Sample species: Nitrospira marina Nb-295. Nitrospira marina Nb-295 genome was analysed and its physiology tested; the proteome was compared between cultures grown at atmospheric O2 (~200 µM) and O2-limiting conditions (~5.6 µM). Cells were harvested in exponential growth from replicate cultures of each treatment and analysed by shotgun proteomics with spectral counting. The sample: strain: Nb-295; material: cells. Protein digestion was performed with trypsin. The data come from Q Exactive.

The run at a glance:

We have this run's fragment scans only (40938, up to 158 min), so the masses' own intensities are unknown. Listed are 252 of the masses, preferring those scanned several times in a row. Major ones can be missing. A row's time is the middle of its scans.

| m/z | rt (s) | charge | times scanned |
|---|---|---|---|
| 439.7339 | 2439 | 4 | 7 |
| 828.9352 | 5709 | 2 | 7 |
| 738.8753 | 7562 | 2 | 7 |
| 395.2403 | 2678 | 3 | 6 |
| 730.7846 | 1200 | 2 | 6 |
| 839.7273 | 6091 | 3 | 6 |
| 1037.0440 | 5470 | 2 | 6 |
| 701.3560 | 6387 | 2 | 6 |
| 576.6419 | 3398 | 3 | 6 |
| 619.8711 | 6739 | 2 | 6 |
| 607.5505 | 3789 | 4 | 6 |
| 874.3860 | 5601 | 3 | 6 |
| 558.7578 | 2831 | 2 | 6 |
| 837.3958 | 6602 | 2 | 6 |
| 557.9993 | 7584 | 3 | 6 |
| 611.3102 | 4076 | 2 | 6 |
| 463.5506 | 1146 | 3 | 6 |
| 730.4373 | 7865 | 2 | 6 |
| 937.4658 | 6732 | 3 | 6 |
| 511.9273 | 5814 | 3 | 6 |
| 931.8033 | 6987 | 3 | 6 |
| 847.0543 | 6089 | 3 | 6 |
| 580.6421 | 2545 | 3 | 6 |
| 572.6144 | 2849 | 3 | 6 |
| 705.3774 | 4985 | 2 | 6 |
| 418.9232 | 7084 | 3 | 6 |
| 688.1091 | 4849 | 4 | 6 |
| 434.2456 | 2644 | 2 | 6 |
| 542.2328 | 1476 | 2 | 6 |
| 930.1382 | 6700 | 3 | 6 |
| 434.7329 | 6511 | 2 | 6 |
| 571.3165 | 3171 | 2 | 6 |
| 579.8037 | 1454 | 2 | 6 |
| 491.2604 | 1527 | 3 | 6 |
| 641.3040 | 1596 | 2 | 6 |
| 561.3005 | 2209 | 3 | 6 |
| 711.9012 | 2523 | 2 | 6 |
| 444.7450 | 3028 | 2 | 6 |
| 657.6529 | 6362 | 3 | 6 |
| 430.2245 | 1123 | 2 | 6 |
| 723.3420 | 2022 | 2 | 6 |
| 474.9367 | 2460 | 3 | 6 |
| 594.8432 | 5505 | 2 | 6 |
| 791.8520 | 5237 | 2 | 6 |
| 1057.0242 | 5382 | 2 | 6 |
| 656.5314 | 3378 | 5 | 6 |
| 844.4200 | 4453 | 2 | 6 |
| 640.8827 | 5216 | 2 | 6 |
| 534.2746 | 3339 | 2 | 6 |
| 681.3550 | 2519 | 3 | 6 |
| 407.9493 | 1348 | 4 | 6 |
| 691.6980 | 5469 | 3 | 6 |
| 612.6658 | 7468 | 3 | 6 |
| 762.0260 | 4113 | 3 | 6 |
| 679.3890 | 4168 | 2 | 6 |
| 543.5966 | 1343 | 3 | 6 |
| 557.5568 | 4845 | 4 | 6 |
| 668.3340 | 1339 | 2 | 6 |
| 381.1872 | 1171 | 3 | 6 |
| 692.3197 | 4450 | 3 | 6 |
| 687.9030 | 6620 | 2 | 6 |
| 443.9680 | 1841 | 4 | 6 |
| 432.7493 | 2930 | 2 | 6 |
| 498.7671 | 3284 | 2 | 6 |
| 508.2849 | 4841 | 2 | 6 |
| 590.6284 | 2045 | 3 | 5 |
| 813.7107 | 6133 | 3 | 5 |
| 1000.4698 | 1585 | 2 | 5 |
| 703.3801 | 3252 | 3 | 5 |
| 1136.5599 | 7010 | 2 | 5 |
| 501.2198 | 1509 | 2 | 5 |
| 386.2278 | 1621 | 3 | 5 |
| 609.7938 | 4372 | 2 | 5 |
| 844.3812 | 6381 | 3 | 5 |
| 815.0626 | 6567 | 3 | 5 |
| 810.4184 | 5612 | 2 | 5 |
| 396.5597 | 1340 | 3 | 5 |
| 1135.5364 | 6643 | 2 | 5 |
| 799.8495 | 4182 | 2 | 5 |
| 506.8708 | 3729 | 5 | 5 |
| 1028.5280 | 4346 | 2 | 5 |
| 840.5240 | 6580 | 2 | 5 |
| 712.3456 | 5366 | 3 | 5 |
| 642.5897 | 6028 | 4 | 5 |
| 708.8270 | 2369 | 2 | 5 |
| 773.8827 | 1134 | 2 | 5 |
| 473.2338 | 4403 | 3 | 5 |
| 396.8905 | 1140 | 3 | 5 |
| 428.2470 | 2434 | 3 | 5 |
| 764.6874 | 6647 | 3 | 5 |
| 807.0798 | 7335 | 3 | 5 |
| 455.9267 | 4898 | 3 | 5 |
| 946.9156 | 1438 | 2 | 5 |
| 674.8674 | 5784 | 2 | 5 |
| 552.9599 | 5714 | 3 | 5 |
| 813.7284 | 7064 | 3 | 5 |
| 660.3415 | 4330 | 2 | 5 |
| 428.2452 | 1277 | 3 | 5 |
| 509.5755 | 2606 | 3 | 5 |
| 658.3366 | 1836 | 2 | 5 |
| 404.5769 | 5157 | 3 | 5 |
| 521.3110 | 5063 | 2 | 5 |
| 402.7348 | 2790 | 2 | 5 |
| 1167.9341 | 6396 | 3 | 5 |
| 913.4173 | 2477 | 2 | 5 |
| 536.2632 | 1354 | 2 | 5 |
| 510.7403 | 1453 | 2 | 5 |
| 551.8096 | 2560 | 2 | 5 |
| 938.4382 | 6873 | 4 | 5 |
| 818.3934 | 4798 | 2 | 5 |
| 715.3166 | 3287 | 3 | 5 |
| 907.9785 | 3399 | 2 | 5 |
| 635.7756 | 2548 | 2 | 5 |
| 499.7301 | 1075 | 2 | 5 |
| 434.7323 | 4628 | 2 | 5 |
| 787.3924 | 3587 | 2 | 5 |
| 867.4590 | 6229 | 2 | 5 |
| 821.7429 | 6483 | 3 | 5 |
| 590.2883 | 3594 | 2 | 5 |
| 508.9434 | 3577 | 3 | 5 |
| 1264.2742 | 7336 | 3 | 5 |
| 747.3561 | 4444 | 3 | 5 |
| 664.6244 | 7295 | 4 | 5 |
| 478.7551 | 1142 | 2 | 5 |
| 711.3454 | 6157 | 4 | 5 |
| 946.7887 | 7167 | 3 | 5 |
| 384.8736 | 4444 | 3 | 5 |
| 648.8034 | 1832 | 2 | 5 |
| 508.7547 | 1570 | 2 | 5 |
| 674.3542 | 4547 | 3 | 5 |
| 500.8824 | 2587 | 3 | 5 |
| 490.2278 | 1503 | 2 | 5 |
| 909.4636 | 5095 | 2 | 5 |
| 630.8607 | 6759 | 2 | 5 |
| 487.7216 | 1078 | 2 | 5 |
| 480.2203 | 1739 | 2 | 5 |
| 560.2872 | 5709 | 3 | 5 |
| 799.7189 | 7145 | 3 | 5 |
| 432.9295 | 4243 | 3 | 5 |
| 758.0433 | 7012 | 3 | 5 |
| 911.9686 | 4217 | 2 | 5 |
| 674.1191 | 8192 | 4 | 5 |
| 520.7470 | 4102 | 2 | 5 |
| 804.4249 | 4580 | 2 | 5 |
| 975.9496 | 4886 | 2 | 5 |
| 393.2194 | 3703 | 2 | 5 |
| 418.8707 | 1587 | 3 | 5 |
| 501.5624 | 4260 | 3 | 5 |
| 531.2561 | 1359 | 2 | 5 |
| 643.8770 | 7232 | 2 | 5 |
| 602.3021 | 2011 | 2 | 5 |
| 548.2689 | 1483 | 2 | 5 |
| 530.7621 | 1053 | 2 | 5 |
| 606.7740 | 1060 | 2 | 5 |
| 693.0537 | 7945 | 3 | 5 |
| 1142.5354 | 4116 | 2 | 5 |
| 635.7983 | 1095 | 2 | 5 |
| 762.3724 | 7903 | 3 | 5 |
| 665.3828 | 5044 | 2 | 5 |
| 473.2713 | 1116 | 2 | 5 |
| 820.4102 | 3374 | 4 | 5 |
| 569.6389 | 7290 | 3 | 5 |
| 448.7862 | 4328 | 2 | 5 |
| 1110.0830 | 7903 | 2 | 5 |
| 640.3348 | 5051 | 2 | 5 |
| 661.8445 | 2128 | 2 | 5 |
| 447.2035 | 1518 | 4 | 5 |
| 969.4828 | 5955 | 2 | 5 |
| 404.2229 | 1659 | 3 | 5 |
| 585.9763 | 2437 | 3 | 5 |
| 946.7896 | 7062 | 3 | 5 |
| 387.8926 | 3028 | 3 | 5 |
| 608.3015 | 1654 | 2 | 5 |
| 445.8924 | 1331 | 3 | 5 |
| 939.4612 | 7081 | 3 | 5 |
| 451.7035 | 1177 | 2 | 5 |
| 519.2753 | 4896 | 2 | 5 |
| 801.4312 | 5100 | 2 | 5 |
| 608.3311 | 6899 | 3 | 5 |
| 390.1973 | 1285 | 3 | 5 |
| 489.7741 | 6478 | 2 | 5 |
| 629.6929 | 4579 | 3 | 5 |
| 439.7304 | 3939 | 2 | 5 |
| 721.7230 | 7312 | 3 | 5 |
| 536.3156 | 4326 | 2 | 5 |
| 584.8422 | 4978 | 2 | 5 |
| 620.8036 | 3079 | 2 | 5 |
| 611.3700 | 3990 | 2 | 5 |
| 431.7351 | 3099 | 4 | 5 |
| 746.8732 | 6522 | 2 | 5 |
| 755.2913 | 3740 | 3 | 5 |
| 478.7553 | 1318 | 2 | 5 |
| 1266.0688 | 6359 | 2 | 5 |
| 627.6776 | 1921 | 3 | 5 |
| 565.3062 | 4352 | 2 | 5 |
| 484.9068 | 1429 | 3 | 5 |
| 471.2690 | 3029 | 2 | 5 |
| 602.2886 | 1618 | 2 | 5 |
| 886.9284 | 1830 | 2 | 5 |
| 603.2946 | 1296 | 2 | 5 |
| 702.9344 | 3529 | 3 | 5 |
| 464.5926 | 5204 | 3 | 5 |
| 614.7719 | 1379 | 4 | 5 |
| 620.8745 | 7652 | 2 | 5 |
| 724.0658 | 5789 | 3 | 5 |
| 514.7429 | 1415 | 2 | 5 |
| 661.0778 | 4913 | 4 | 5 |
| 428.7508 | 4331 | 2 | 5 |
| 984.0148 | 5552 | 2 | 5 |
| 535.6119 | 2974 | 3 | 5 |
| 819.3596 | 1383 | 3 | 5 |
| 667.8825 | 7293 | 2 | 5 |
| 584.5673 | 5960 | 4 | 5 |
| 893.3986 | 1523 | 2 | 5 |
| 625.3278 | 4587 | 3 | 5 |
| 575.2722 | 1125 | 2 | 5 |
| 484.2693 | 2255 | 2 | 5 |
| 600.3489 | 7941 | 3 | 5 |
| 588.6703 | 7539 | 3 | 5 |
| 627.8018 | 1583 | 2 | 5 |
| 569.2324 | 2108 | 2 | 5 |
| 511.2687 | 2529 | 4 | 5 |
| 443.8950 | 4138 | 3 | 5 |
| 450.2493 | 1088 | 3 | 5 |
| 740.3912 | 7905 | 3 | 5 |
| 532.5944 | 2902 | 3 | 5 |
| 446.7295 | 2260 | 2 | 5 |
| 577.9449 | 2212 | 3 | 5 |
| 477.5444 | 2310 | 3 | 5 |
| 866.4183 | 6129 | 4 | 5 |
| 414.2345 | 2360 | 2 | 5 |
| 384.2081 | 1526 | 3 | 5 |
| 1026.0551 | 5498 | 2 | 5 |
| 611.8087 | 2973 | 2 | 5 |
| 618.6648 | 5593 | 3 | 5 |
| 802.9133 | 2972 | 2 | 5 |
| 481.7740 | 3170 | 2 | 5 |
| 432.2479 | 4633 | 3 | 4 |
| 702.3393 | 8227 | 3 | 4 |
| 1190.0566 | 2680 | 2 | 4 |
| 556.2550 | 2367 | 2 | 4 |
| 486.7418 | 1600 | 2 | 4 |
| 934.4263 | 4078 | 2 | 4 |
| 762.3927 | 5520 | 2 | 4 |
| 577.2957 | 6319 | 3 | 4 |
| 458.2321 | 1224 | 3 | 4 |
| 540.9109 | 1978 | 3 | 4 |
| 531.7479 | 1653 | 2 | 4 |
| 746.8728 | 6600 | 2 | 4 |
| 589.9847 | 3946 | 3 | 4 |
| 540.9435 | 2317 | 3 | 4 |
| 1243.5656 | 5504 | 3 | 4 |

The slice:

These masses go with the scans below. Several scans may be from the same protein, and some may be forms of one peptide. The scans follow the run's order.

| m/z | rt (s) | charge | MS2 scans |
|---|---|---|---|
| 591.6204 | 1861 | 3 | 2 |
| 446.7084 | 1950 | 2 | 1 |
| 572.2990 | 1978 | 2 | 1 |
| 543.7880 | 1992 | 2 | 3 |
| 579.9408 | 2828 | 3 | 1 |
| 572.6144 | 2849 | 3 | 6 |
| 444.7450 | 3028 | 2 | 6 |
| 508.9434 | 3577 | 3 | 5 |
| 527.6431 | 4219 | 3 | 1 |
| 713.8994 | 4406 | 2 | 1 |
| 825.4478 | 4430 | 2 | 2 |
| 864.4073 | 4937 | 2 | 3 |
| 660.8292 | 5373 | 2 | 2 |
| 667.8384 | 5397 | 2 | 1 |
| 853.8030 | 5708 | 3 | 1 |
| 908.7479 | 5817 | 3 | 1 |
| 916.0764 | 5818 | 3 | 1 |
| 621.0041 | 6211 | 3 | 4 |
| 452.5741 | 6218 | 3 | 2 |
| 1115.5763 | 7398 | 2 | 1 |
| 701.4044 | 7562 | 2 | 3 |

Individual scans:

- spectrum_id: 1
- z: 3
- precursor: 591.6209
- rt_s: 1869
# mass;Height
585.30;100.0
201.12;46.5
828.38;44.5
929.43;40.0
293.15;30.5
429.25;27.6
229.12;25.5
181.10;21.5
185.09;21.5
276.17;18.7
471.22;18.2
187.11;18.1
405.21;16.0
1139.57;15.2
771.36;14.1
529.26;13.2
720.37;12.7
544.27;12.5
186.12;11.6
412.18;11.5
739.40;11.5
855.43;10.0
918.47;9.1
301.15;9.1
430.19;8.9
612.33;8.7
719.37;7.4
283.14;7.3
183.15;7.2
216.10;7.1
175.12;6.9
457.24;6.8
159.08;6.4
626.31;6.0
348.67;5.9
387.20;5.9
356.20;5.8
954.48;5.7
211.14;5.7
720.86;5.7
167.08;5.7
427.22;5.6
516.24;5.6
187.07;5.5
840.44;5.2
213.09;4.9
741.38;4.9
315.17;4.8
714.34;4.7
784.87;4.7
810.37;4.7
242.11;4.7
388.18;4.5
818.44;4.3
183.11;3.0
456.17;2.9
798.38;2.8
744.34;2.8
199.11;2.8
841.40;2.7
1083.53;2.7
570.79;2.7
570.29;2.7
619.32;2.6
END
Fragment ions: y1 175.12; b4-NH3²⁺ 199.11; a2 201.12; int(TGG) 216.10; b2 229.12; y2 276.17; int(GKD) 301.15; int(EGK) 315.17; y3-H2O 387.20; y3-NH3 388.18; y3 405.21; int(EGKD) 430.19; b5 529.26; b6 626.31; b7 739.40; y15-H2O²⁺ 828.38; b8 840.44; b10 954.48
Rank 1: VEGKDPLTGGE(+57.02)PMETR, probability 40% or VEGKDPLTGGEPM(+57.02)ETR, probability 25%
Too few site-determining ions to place the modification firmly.
From: Nitrite oxidoreductase beta subunit (nxrB, U6BKS5, Nitrospira marina), if the peptide is right

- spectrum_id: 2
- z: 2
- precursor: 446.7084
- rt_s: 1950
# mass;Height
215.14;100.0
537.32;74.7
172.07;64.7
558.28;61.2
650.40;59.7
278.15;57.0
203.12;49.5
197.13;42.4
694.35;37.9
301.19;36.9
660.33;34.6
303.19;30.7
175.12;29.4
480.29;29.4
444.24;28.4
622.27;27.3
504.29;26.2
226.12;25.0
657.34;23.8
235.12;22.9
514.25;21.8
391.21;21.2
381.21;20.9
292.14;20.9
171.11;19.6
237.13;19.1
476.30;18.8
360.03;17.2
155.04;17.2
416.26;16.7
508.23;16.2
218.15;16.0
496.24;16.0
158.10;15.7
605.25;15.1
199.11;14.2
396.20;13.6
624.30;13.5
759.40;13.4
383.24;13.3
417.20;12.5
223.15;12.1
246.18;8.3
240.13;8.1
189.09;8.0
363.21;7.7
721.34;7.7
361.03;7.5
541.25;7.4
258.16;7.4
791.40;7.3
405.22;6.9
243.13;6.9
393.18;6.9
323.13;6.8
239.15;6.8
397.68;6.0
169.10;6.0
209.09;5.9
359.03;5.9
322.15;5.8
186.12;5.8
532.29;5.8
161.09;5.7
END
Fragment ions: b2-NH3 155.04; b2 172.07; y1 175.12; y2-CH4SO 258.16; y2 322.15; y3-CH4SO 444.24; y3 508.23; y4-CH4SO 558.28; y4-NH3 605.25; y4 622.27; y5-CH4SO 657.34; y5 721.34
Rank 1: GNVNWM(+15.99)R, probability 90%
From: Glutamate synthase subunit GltB (gltB, A0ABM8RF61, Nitrospira defluvii)

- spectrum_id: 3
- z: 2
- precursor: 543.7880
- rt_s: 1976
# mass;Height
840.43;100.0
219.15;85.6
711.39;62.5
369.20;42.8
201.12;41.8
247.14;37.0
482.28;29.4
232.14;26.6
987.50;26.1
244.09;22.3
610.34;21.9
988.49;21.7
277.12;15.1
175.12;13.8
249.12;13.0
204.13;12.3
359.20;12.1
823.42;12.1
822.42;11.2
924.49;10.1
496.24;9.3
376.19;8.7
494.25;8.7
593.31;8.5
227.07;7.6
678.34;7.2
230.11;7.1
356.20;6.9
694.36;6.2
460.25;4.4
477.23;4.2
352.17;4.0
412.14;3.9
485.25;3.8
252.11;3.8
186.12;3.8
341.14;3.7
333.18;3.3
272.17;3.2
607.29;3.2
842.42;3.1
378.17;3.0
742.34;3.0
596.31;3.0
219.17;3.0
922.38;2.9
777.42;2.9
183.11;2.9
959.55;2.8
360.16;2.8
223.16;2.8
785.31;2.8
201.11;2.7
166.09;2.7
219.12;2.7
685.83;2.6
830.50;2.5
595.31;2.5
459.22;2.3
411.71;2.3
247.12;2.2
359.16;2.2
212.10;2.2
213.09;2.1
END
Fragment ions: y1 175.12; int(TQ-H2O) 212.10; a2 219.15; int(TQ) 230.11; y2 232.14; b2 247.14; int(FE-CO) 249.12; int(FE) 277.12; int(ETQ-H2O) 341.14; y3-NH3 352.17; y6²⁺ 356.20; int(ETQ) 359.16; int(FET-H2O) 360.16; y3 369.20; b3 376.19; int(FET) 378.17; y7-H2O²⁺ 411.71; b4-H2O 459.22; b4 477.23; y4 482.28; y8-H2O²⁺ 485.25; y8²⁺ 494.25; y5-NH3 593.31; y5 610.34; y6-NH3 694.36; y6 711.39; y7-H2O 822.42; y7 840.43; y8 987.50
Rank 1: VFETQIHGR, probability 99%
From: Nitrite oxidoreductase beta subunit (nxrB, U6BKS5, Nitrospira marina)

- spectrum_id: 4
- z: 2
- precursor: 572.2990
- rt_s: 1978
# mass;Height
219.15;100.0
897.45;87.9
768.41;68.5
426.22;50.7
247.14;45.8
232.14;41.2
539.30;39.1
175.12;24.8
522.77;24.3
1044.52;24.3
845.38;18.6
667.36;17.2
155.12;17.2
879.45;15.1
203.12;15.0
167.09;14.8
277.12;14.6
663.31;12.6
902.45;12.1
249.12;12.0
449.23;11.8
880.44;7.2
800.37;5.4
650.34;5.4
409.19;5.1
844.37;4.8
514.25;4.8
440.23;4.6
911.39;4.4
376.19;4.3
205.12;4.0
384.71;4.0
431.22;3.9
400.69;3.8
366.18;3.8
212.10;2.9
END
Against scan 3, the neutral mass is about 57.02 Da heavier. Recurring here: scan 3's b2, b3, y1 and y2. Moved by the same mass, divided by the ion's charge: scan 3's y3 to 426.22, y4 to 539.30, y5 to 667.36, y6 to 768.41, y6²⁺ to 384.71.
Fragment ions: y1 175.12; a2 219.15; y2 232.14; b2 247.14; int(FE-CO) 249.12; int(FE) 277.12; b3 376.19; y6²⁺ 384.71; y3-NH3 409.19; y3 426.22; y7-H2O²⁺ 440.23; y7²⁺ 449.23; y8-NH3²⁺ 514.25; y8²⁺ 522.77; y4 539.30; y5-NH3 650.34; y5 667.36; y6 768.41; y7-H2O 879.45; y7-NH3 880.44; y7 897.45; y8 1044.52
Rank 1: VFETQIH(+57.02)GR, probability 90%
From: Nitrite oxidoreductase beta subunit (nxrB, U6BKS5, Nitrospira marina)

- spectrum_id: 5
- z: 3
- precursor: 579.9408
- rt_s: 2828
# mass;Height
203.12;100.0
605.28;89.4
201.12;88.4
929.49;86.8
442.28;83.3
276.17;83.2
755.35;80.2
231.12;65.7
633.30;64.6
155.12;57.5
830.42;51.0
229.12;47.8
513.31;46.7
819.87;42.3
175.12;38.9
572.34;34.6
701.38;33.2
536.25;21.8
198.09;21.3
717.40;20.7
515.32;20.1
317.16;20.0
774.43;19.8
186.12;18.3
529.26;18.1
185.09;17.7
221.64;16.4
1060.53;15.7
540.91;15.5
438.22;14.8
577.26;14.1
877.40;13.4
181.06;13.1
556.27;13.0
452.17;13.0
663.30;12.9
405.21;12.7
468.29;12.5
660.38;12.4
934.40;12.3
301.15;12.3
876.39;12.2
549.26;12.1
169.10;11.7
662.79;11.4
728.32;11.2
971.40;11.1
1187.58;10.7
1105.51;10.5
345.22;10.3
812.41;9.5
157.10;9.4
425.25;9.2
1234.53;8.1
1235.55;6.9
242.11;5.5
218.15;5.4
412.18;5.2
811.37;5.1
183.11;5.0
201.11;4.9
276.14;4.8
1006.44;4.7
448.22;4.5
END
Fragment ions: y1 175.12; a2 201.12; b2 229.12; y2 276.17; y5²⁺ 317.16; y3 405.21; int(EGKD(+21.98)) 452.17; y4 536.25; y5 633.30; y12²⁺ 662.79; y12²⁺+i 663.30; y14²⁺ 755.35; y15²⁺ 819.87; y8 876.39; y8+i 877.40; b11 1105.51; y11 1187.58
Rank 1: VEGKDPLTGGEPMETR plus a sodium ion in place of a proton (+21.982 Da), site not determined, probability 90%
From: Nitrite oxidoreductase beta subunit (nxrB, U6BKS5, Nitrospira marina)

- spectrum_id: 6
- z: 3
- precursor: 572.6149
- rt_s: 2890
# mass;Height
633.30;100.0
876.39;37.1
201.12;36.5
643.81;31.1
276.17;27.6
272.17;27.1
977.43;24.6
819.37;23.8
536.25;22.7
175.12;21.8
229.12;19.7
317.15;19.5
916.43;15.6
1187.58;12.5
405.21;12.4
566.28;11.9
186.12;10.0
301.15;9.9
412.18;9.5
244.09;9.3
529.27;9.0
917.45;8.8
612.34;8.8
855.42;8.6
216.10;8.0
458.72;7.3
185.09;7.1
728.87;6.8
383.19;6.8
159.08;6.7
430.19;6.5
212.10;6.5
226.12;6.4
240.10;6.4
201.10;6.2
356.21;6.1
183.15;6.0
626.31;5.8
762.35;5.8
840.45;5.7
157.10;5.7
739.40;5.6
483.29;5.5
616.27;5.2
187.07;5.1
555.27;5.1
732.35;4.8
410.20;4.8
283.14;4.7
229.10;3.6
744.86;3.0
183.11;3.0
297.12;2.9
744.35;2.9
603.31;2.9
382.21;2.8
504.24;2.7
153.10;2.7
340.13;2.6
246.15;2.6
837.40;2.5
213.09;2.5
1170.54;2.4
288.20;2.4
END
Relative to scan 5, this peptide measures about 21.98 Da lighter. The peaks in common include scan 5's y1, y2, y3, y4, y5, y5²⁺, y8 and y11. Moved by the same mass, divided by the ion's charge: scan 5's y14²⁺ to 744.35.
Fragment ions: int(TG) 159.08; y1 175.12; int(DP-CO) 185.09; int(GK) 186.12; int(EG) 187.07; int(PM-CO) 201.10; a2 201.12; int(DP) 213.09; int(TGG) 216.10; int(PM) 229.10; b2 229.12; int(GGE) 244.09; y2 276.17; int(GKD) 301.15; y5²⁺ 317.15; y3 405.21; int(EGKD) 430.19; b5 529.27; y4 536.25; int(PLTGGE) 555.27; y5-NH3 616.27; b6 626.31; y5 633.30; b7 739.40; y14²⁺ 744.35; y14²⁺+i 744.86; y6 762.35; y7 819.37; b8 840.45; y8 876.39; y9 977.43; y11-NH3 1170.54; y11 1187.58
Rank 1: VEGKDPLTGGEPMETR, probability 99%
From: Nitrite oxidoreductase beta subunit (nxrB, U6BKS5, Nitrospira marina)

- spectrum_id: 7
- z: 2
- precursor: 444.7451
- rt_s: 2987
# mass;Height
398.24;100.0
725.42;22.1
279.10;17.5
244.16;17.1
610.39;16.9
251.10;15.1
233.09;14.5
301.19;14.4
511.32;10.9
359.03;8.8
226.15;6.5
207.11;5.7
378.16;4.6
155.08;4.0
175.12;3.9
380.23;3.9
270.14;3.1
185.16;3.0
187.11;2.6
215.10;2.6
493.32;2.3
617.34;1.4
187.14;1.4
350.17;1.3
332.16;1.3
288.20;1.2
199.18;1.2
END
Fragment ions: int(PG) 155.08; int(DV-CO) 187.11; int(DV) 215.10; y2-H2O 226.15; y2 244.16; a2 251.10; b2 279.10; y3 301.19; a3 350.17; b3 378.16; y4-H2O 380.23; y4 398.24; y5 511.32; y6 610.39; y7 725.42
Rank 1: YDVIPGPK, probability 99%
From: Nitrite oxidoreductase beta subunit (nxrB, U6BKS5, Nitrospira marina)

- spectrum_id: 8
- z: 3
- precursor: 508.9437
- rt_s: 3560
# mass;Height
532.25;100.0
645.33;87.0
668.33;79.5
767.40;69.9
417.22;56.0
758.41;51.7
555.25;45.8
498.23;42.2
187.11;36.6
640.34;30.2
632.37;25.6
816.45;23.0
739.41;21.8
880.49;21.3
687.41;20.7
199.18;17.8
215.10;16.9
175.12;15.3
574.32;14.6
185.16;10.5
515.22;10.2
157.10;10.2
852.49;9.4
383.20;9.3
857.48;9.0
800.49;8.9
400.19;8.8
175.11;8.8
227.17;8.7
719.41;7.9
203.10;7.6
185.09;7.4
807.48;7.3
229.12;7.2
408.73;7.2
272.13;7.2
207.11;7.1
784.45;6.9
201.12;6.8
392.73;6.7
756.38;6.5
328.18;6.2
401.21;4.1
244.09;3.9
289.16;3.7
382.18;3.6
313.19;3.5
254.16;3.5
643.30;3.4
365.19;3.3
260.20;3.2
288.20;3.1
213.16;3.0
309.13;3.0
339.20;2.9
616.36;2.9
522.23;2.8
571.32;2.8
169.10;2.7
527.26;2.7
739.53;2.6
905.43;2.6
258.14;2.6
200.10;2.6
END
Fragment ions: y1 175.12; int(IV-CO) 185.16; int(LI-CO) 199.18; int(ID-CO) 201.12; int(IV) 213.16; int(LI) 227.17; int(ID) 229.12; int(DQ) 244.09; b2 254.16; y2-NH3 272.13; y2 289.16; b3-H2O 365.19; b3 383.20; y3-NH3 400.19; y3 417.22; b4 498.23; y4-NH3 515.22; a5 527.26; y4 532.25; b5 555.25; a6 640.34; y5 645.33; b6 668.33; a7 739.41; y6 758.41; b7 767.40; a8 852.49; y7 857.48; b8 880.49
Rank 1: RPEDGIVLIDQNR, probability 99%
From: Nitrite oxidoreductase beta subunit (nxrB, U6BKS5, Nitrospira marina)

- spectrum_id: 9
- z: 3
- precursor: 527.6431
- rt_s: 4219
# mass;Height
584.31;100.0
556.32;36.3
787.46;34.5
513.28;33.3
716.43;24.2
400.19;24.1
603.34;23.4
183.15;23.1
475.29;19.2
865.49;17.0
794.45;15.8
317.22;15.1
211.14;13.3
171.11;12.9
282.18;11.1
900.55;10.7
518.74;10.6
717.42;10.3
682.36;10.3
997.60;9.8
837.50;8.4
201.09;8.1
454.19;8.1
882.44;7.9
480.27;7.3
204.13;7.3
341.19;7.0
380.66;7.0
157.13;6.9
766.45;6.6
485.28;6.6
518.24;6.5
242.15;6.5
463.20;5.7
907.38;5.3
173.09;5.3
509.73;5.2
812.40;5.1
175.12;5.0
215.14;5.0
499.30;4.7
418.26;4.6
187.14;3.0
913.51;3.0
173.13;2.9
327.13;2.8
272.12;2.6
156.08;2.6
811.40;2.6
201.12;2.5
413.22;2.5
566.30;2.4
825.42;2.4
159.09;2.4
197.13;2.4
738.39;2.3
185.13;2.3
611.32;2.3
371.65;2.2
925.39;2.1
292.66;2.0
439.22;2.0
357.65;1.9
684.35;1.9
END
Fragment ions: no assignments
Rank 1: no confident match

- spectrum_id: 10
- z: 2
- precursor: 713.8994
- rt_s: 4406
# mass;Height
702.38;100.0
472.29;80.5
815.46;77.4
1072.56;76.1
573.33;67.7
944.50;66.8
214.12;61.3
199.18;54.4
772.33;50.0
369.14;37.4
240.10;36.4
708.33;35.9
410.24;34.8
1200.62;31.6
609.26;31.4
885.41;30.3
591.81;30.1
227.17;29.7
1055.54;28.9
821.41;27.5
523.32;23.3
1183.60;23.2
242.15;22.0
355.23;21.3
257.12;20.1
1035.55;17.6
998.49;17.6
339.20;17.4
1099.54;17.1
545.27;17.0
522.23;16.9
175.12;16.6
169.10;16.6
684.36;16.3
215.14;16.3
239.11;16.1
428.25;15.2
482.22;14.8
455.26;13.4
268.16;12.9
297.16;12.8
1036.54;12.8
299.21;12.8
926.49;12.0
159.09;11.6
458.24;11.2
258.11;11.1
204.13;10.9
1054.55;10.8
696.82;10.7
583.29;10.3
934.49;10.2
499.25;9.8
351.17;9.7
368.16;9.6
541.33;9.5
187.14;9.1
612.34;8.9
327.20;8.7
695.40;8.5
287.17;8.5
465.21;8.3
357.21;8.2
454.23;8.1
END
Fragment ions: y1 175.12; a2 199.18; b2 227.17; int(QE-H2O) 240.10; int(IQ) 242.15; int(QQ) 257.12; int(QE) 258.11; b3 355.23; y4-NH3 455.26; y4 472.29; int(IQQE) 499.25; y5 573.33; y10-H2O²⁺ 591.81; b5 612.34; y6-H2O 684.36; y6 702.38; y7 815.46; y8-H2O 926.49; y8 944.50; y9-H2O 1054.55; y9-NH3 1055.54; y9 1072.56; y10-NH3 1183.60; y10 1200.62
Rank 1: LIQQELETP(+15.99)IAR, probability 70%
From: Chaperone protein ClpB (clpB, A0A0K2GCG7, Nitrospira moscoviensis), if the peptide is right

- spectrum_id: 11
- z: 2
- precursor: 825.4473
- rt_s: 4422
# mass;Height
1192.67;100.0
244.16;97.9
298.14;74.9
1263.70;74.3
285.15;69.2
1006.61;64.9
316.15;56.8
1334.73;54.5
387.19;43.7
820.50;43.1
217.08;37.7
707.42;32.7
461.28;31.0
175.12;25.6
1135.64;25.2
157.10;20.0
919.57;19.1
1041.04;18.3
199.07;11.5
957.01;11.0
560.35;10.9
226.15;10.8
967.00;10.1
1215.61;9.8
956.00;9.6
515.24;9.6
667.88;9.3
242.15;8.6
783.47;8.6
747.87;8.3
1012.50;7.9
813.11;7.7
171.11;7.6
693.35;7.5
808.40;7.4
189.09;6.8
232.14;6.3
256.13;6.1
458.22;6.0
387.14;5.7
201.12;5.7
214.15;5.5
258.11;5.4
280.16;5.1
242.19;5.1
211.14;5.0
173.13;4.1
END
Fragment ions: no assignments
Rank 1: unassigned

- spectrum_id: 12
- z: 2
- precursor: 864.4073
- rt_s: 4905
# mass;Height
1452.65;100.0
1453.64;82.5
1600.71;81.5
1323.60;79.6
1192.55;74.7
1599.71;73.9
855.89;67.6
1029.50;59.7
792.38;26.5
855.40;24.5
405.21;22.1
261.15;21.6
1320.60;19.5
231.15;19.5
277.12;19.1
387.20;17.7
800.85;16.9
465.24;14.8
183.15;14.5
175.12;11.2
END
Fragment ions: y2 261.15; int(FE) 277.12; b3-H2O 387.20; b3 405.21; y4 465.24; precursor-H2O²⁺ 855.40; precursor-NH3²⁺ 855.89; y9 1029.50; y10 1192.55; b11 1320.60; y11 1323.60; y12 1452.65; y13 1599.71; y13+i 1600.71
Rank 1: KFEMYNDTVLGFNK with a sodium ion in place of a proton (+21.982 Da) (unlocalised), probability 90%
From: Nitrite oxidoreductase beta subunit (nxrB, U6BKS5, Nitrospira marina)

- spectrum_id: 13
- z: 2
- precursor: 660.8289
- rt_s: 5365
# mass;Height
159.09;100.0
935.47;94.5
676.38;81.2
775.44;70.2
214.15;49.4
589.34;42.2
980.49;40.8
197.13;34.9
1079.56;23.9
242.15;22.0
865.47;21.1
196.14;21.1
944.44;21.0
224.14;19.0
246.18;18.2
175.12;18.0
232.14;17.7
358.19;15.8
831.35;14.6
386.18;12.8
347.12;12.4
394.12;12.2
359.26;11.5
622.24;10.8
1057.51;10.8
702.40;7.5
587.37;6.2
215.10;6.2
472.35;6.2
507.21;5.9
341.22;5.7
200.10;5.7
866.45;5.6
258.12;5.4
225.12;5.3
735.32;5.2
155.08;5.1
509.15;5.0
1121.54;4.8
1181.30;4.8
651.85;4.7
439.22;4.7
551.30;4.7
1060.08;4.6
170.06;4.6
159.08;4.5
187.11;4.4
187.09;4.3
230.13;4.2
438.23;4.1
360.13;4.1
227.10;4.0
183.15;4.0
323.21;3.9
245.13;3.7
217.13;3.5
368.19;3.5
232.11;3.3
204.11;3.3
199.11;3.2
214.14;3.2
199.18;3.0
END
Fragment ions: imm. W 159.09; y1 175.12; int(VS) 187.11; b3 200.10; int(PF-CO) 217.13; int(AW-CO) 230.13; y2 232.14; int(PF) 245.13; int(AW) 258.12; int(WC(+57.02)) 347.12; a4 358.19; b4 386.18; y5 589.34; y6 676.38; y7 775.44; y8 935.47; y9 1121.54
Rank 1: AGAWC(+57.02)VSPFIGR, probability 99%
From: Probable transaldolase (tal, A0A0K2G788, Nitrospira moscoviensis)

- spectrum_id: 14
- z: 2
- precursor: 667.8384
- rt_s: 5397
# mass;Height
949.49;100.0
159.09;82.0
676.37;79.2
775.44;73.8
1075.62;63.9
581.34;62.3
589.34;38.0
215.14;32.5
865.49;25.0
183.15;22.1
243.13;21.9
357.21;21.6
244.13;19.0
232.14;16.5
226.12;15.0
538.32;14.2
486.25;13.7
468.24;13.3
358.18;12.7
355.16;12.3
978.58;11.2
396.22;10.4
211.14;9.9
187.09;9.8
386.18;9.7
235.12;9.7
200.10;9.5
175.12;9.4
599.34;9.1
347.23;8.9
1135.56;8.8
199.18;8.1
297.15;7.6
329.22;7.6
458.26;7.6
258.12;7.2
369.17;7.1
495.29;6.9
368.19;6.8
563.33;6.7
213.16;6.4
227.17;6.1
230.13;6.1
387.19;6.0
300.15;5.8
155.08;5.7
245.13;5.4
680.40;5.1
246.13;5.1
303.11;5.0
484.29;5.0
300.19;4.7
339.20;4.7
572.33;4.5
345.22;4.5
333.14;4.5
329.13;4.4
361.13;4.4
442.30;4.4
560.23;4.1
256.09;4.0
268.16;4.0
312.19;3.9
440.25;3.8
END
Relative to scan 13, the neutral mass is about 14.02 Da heavier. The peaks in common include scan 13's b3, b4, y1, y2, y5, y6 and y7. Moved by the same mass: that scan's y8 to 949.49, y9 to 1135.56.
Fragment ions: imm. W 159.09; y1 175.12; b3 200.10; int(AW-CO) 230.13; y2 232.14; int(PF) 245.13; int(AW) 258.12; int(WC(+71.04)-CO) 333.14; y3 345.22; int(WC(+71.04)) 361.13; b4 386.18; b5 560.23; y5 589.34; y6 676.37; y7 775.44; y8 949.49; y9 1135.56
Rank 1: AGAWC(+71.04)VSPFIGR, probability 90%
From: Probable transaldolase (tal, A0A0K2G788, Nitrospira moscoviensis)

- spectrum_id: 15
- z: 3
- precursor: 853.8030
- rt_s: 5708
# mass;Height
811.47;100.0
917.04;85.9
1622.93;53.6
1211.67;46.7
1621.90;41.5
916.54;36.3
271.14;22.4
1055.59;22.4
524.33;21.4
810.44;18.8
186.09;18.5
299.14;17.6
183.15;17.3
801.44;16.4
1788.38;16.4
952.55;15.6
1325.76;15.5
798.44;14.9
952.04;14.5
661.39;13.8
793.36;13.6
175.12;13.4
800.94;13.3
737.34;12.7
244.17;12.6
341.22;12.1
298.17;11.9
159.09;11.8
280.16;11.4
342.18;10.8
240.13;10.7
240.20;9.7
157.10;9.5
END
Fragment ions: no assignments
Rank 1: no reliable match

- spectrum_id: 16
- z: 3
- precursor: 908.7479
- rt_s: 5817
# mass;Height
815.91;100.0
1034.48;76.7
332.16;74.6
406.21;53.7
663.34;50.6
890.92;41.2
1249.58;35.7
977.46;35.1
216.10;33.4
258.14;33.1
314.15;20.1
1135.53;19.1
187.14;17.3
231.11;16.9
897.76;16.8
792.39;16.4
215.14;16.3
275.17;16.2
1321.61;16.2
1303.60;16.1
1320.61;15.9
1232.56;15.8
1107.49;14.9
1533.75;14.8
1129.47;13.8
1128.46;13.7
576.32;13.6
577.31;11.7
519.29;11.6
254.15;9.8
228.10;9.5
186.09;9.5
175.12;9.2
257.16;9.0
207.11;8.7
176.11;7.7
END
Fragment ions: int(AN) 186.09; int(TI-CO) 187.14; int(TI) 215.14; int(NT) 216.10; b2-H2O 231.11; y2-H2O 257.16; y2-NH3 258.14; y2 275.17; b3-H2O 332.16; y3 406.21; y4 519.29; y5 576.32; y6 663.34; y7 792.39; y9 977.46; y10 1034.48; b9 1128.46; b9+i 1129.47; y11 1135.53; y12-NH3 1232.56; y12 1249.58; y13-NH3 1303.60; y13 1320.61; y13+i 1321.61
Rank 1: FTTIC(+57.02)FDNELYANTGGQESGLMQK, probability 99%
From: Pyruvate:ferredoxin oxidoreductase, beta subunit (porB, A0A0K2G8G1, Nitrospira moscoviensis)

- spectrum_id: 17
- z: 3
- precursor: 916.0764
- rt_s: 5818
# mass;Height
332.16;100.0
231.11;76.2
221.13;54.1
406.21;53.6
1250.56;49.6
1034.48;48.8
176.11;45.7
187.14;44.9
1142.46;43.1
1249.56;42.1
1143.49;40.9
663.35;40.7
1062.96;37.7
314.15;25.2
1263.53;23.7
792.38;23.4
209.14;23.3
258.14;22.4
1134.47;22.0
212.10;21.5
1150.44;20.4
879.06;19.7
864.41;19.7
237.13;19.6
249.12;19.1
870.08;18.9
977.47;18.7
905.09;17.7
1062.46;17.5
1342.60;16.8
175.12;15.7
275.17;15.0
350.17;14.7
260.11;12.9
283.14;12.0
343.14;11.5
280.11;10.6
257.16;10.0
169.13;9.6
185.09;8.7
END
Relative to scan 16, the neutral mass is about 21.99 Da heavier. The peaks in common include scan 16's y2, y3, y6, y7, y9, y10 and y12. Shifted by that mass: scan 16's b9 to 1150.44.
Fragment ions: a2 221.13; b2-H2O 231.11; b2 249.12; y2-NH3 258.14; int(MQ) 260.11; y2 275.17; b3-H2O 332.16; b3 350.17; y3 406.21; y6 663.35; y7 792.38; y9 977.47; y10 1034.48; y19²⁺ 1062.46; y19²⁺+i 1062.96; y20²⁺ 1142.46; b9 1150.44; y12 1249.56; y12+i 1250.56; b10 1263.53
Rank 1: FTTIC(+57.02)FDNELYANTGGQESGLMQK with a sodium ion in place of a proton (+21.982 Da); the site is not settled, probability 90%
From: Pyruvate:ferredoxin oxidoreductase, beta subunit (porB, A0A0K2G8G1, Nitrospira moscoviensis)

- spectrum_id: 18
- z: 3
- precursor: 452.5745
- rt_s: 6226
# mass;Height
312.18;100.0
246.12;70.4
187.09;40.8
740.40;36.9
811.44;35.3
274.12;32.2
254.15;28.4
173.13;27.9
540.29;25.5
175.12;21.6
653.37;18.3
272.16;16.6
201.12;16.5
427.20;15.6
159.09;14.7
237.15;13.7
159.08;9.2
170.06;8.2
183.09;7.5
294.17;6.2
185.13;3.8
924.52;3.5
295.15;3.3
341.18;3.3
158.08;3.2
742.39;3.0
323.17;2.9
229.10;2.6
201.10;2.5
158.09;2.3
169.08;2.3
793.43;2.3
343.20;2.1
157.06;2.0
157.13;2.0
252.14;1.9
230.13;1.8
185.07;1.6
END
Fragment ions: int(LA-CO) 157.13; y1-NH3 158.09; int(AS) 159.08; imm. W 159.09; int(SL-CO) 173.13; y1 175.12; int(LA) 185.13; int(SL) 201.12; a2 246.12; int(ASL-H2O) 254.15; int(ASL) 272.16; b2 274.12; y2-H2O 294.17; y2-NH3 295.15; y2 312.18; int(ASLA) 343.20; y3 427.20; y4 540.29; y5 653.37; y6 740.40; y7-H2O 793.43; y7 811.44; y8 924.52
Rank 1: SWASLASLLDHR, probability 99%
From: ATPase (NSPZN2_40772, A0ABM8S0B2, Nitrospira defluvii)

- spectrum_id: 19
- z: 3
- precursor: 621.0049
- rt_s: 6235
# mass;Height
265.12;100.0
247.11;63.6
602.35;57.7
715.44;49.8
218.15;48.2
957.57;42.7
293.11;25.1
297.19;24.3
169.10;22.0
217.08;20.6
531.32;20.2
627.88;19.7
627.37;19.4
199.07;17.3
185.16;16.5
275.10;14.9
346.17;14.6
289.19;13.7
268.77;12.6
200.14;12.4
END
Fragment ions: int(PA) 169.10; int(SE-H2O) 199.07; y2-H2O 200.14; int(SE) 217.08; y2 218.15; a2 265.12; b2-H2O 275.10; y3 289.19; b2 293.11; int(PAK) 297.19; y5 531.32; y6 602.35; y12²⁺ 627.37; y7 715.44; y9 957.57
Rank 1: EYVSEPAKQ(+0.98)LLAELAAK, probability 90%
From: Pyruvate:ferredoxin oxidoreductase, beta subunit (porB, A0A0K2G8G1, Nitrospira moscoviensis)

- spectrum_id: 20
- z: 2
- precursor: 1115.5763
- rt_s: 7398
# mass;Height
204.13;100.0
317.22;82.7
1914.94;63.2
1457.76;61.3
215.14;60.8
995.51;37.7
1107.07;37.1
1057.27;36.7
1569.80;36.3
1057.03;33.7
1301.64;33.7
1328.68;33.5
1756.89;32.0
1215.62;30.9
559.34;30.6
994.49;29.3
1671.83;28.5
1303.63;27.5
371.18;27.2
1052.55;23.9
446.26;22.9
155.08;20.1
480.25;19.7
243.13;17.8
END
Fragment ions: no assignments
Rank 1: not identified

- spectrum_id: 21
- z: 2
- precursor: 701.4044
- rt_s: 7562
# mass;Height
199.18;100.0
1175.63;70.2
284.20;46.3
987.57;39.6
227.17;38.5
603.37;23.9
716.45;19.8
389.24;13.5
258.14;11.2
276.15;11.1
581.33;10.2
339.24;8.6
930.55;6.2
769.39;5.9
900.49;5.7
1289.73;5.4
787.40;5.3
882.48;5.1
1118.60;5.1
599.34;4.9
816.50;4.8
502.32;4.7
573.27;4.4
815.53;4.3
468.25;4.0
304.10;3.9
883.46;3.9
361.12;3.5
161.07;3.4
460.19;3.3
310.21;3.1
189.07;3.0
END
Fragment ions: no assignments
Rank 1: not identified

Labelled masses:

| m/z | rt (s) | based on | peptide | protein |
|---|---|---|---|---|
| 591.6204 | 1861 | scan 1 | VEGKDPLTGGE(+57.02)PMETR (only a guess) | nxrB, if the peptide is right |
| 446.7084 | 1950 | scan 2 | GNVNWM(+15.99)R | gltB |
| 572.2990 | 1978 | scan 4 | VFETQIH(+57.02)GR | nxrB |
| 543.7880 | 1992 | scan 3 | VFETQIHGR | nxrB |
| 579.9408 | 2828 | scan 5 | VEGKDPLTGGEPMETR with a sodium ion in place of a proton (+21.982 Da); the site is not settled | nxrB |
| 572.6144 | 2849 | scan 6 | VEGKDPLTGGEPMETR | nxrB |
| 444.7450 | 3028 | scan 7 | YDVIPGPK | nxrB |
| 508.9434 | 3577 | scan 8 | RPEDGIVLIDQNR | nxrB |
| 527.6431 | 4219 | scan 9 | not assigned | - |
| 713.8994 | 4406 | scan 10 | LIQQELETP(+15.99)IAR (uncertain) | clpB, if the peptide is right |
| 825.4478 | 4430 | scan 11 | not assigned | - |
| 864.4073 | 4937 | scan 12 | KFEMYNDTVLGFNK and a sodium ion in place of a proton (+21.982 Da), position not fixed by the fragments | nxrB |
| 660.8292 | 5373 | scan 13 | AGAWC(+57.02)VSPFIGR | tal |
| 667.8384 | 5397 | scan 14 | AGAWC(+71.04)VSPFIGR | tal |
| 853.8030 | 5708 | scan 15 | not assigned | - |
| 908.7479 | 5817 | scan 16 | FTTIC(+57.02)FDNELYANTGGQESGLMQK | porB |
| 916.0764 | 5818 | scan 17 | FTTIC(+57.02)FDNELYANTGGQESGLMQK + a sodium ion in place of a proton (+21.982 Da) (site open) | porB |
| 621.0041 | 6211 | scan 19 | EYVSEPAKQ(+0.98)LLAELAAK | porB |
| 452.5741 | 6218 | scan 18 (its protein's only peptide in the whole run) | SWASLASLLDHR | ATPase (A0ABM8S0B2) (rests on one peptide) |
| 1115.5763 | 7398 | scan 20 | not assigned | - |
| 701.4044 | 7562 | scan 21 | not assigned | - |

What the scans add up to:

- Scans 3, 4, 5, 6, 7, 8 and 12: 5 peptides of Nitrite oxidoreductase beta subunit (nxrB, U6BKS5, Nitrospira marina). These scans cover residues 193-205, 240-255 and 361-391 of its 399 residues. Scan 1 may belong here too.
- Scans 16, 17 and 19: 2 peptides of Pyruvate:ferredoxin oxidoreductase, beta subunit (porB, A0A0K2G8G1, Nitrospira moscoviensis). These scans cover residues 151-174 and 269-285 of its 302 residues.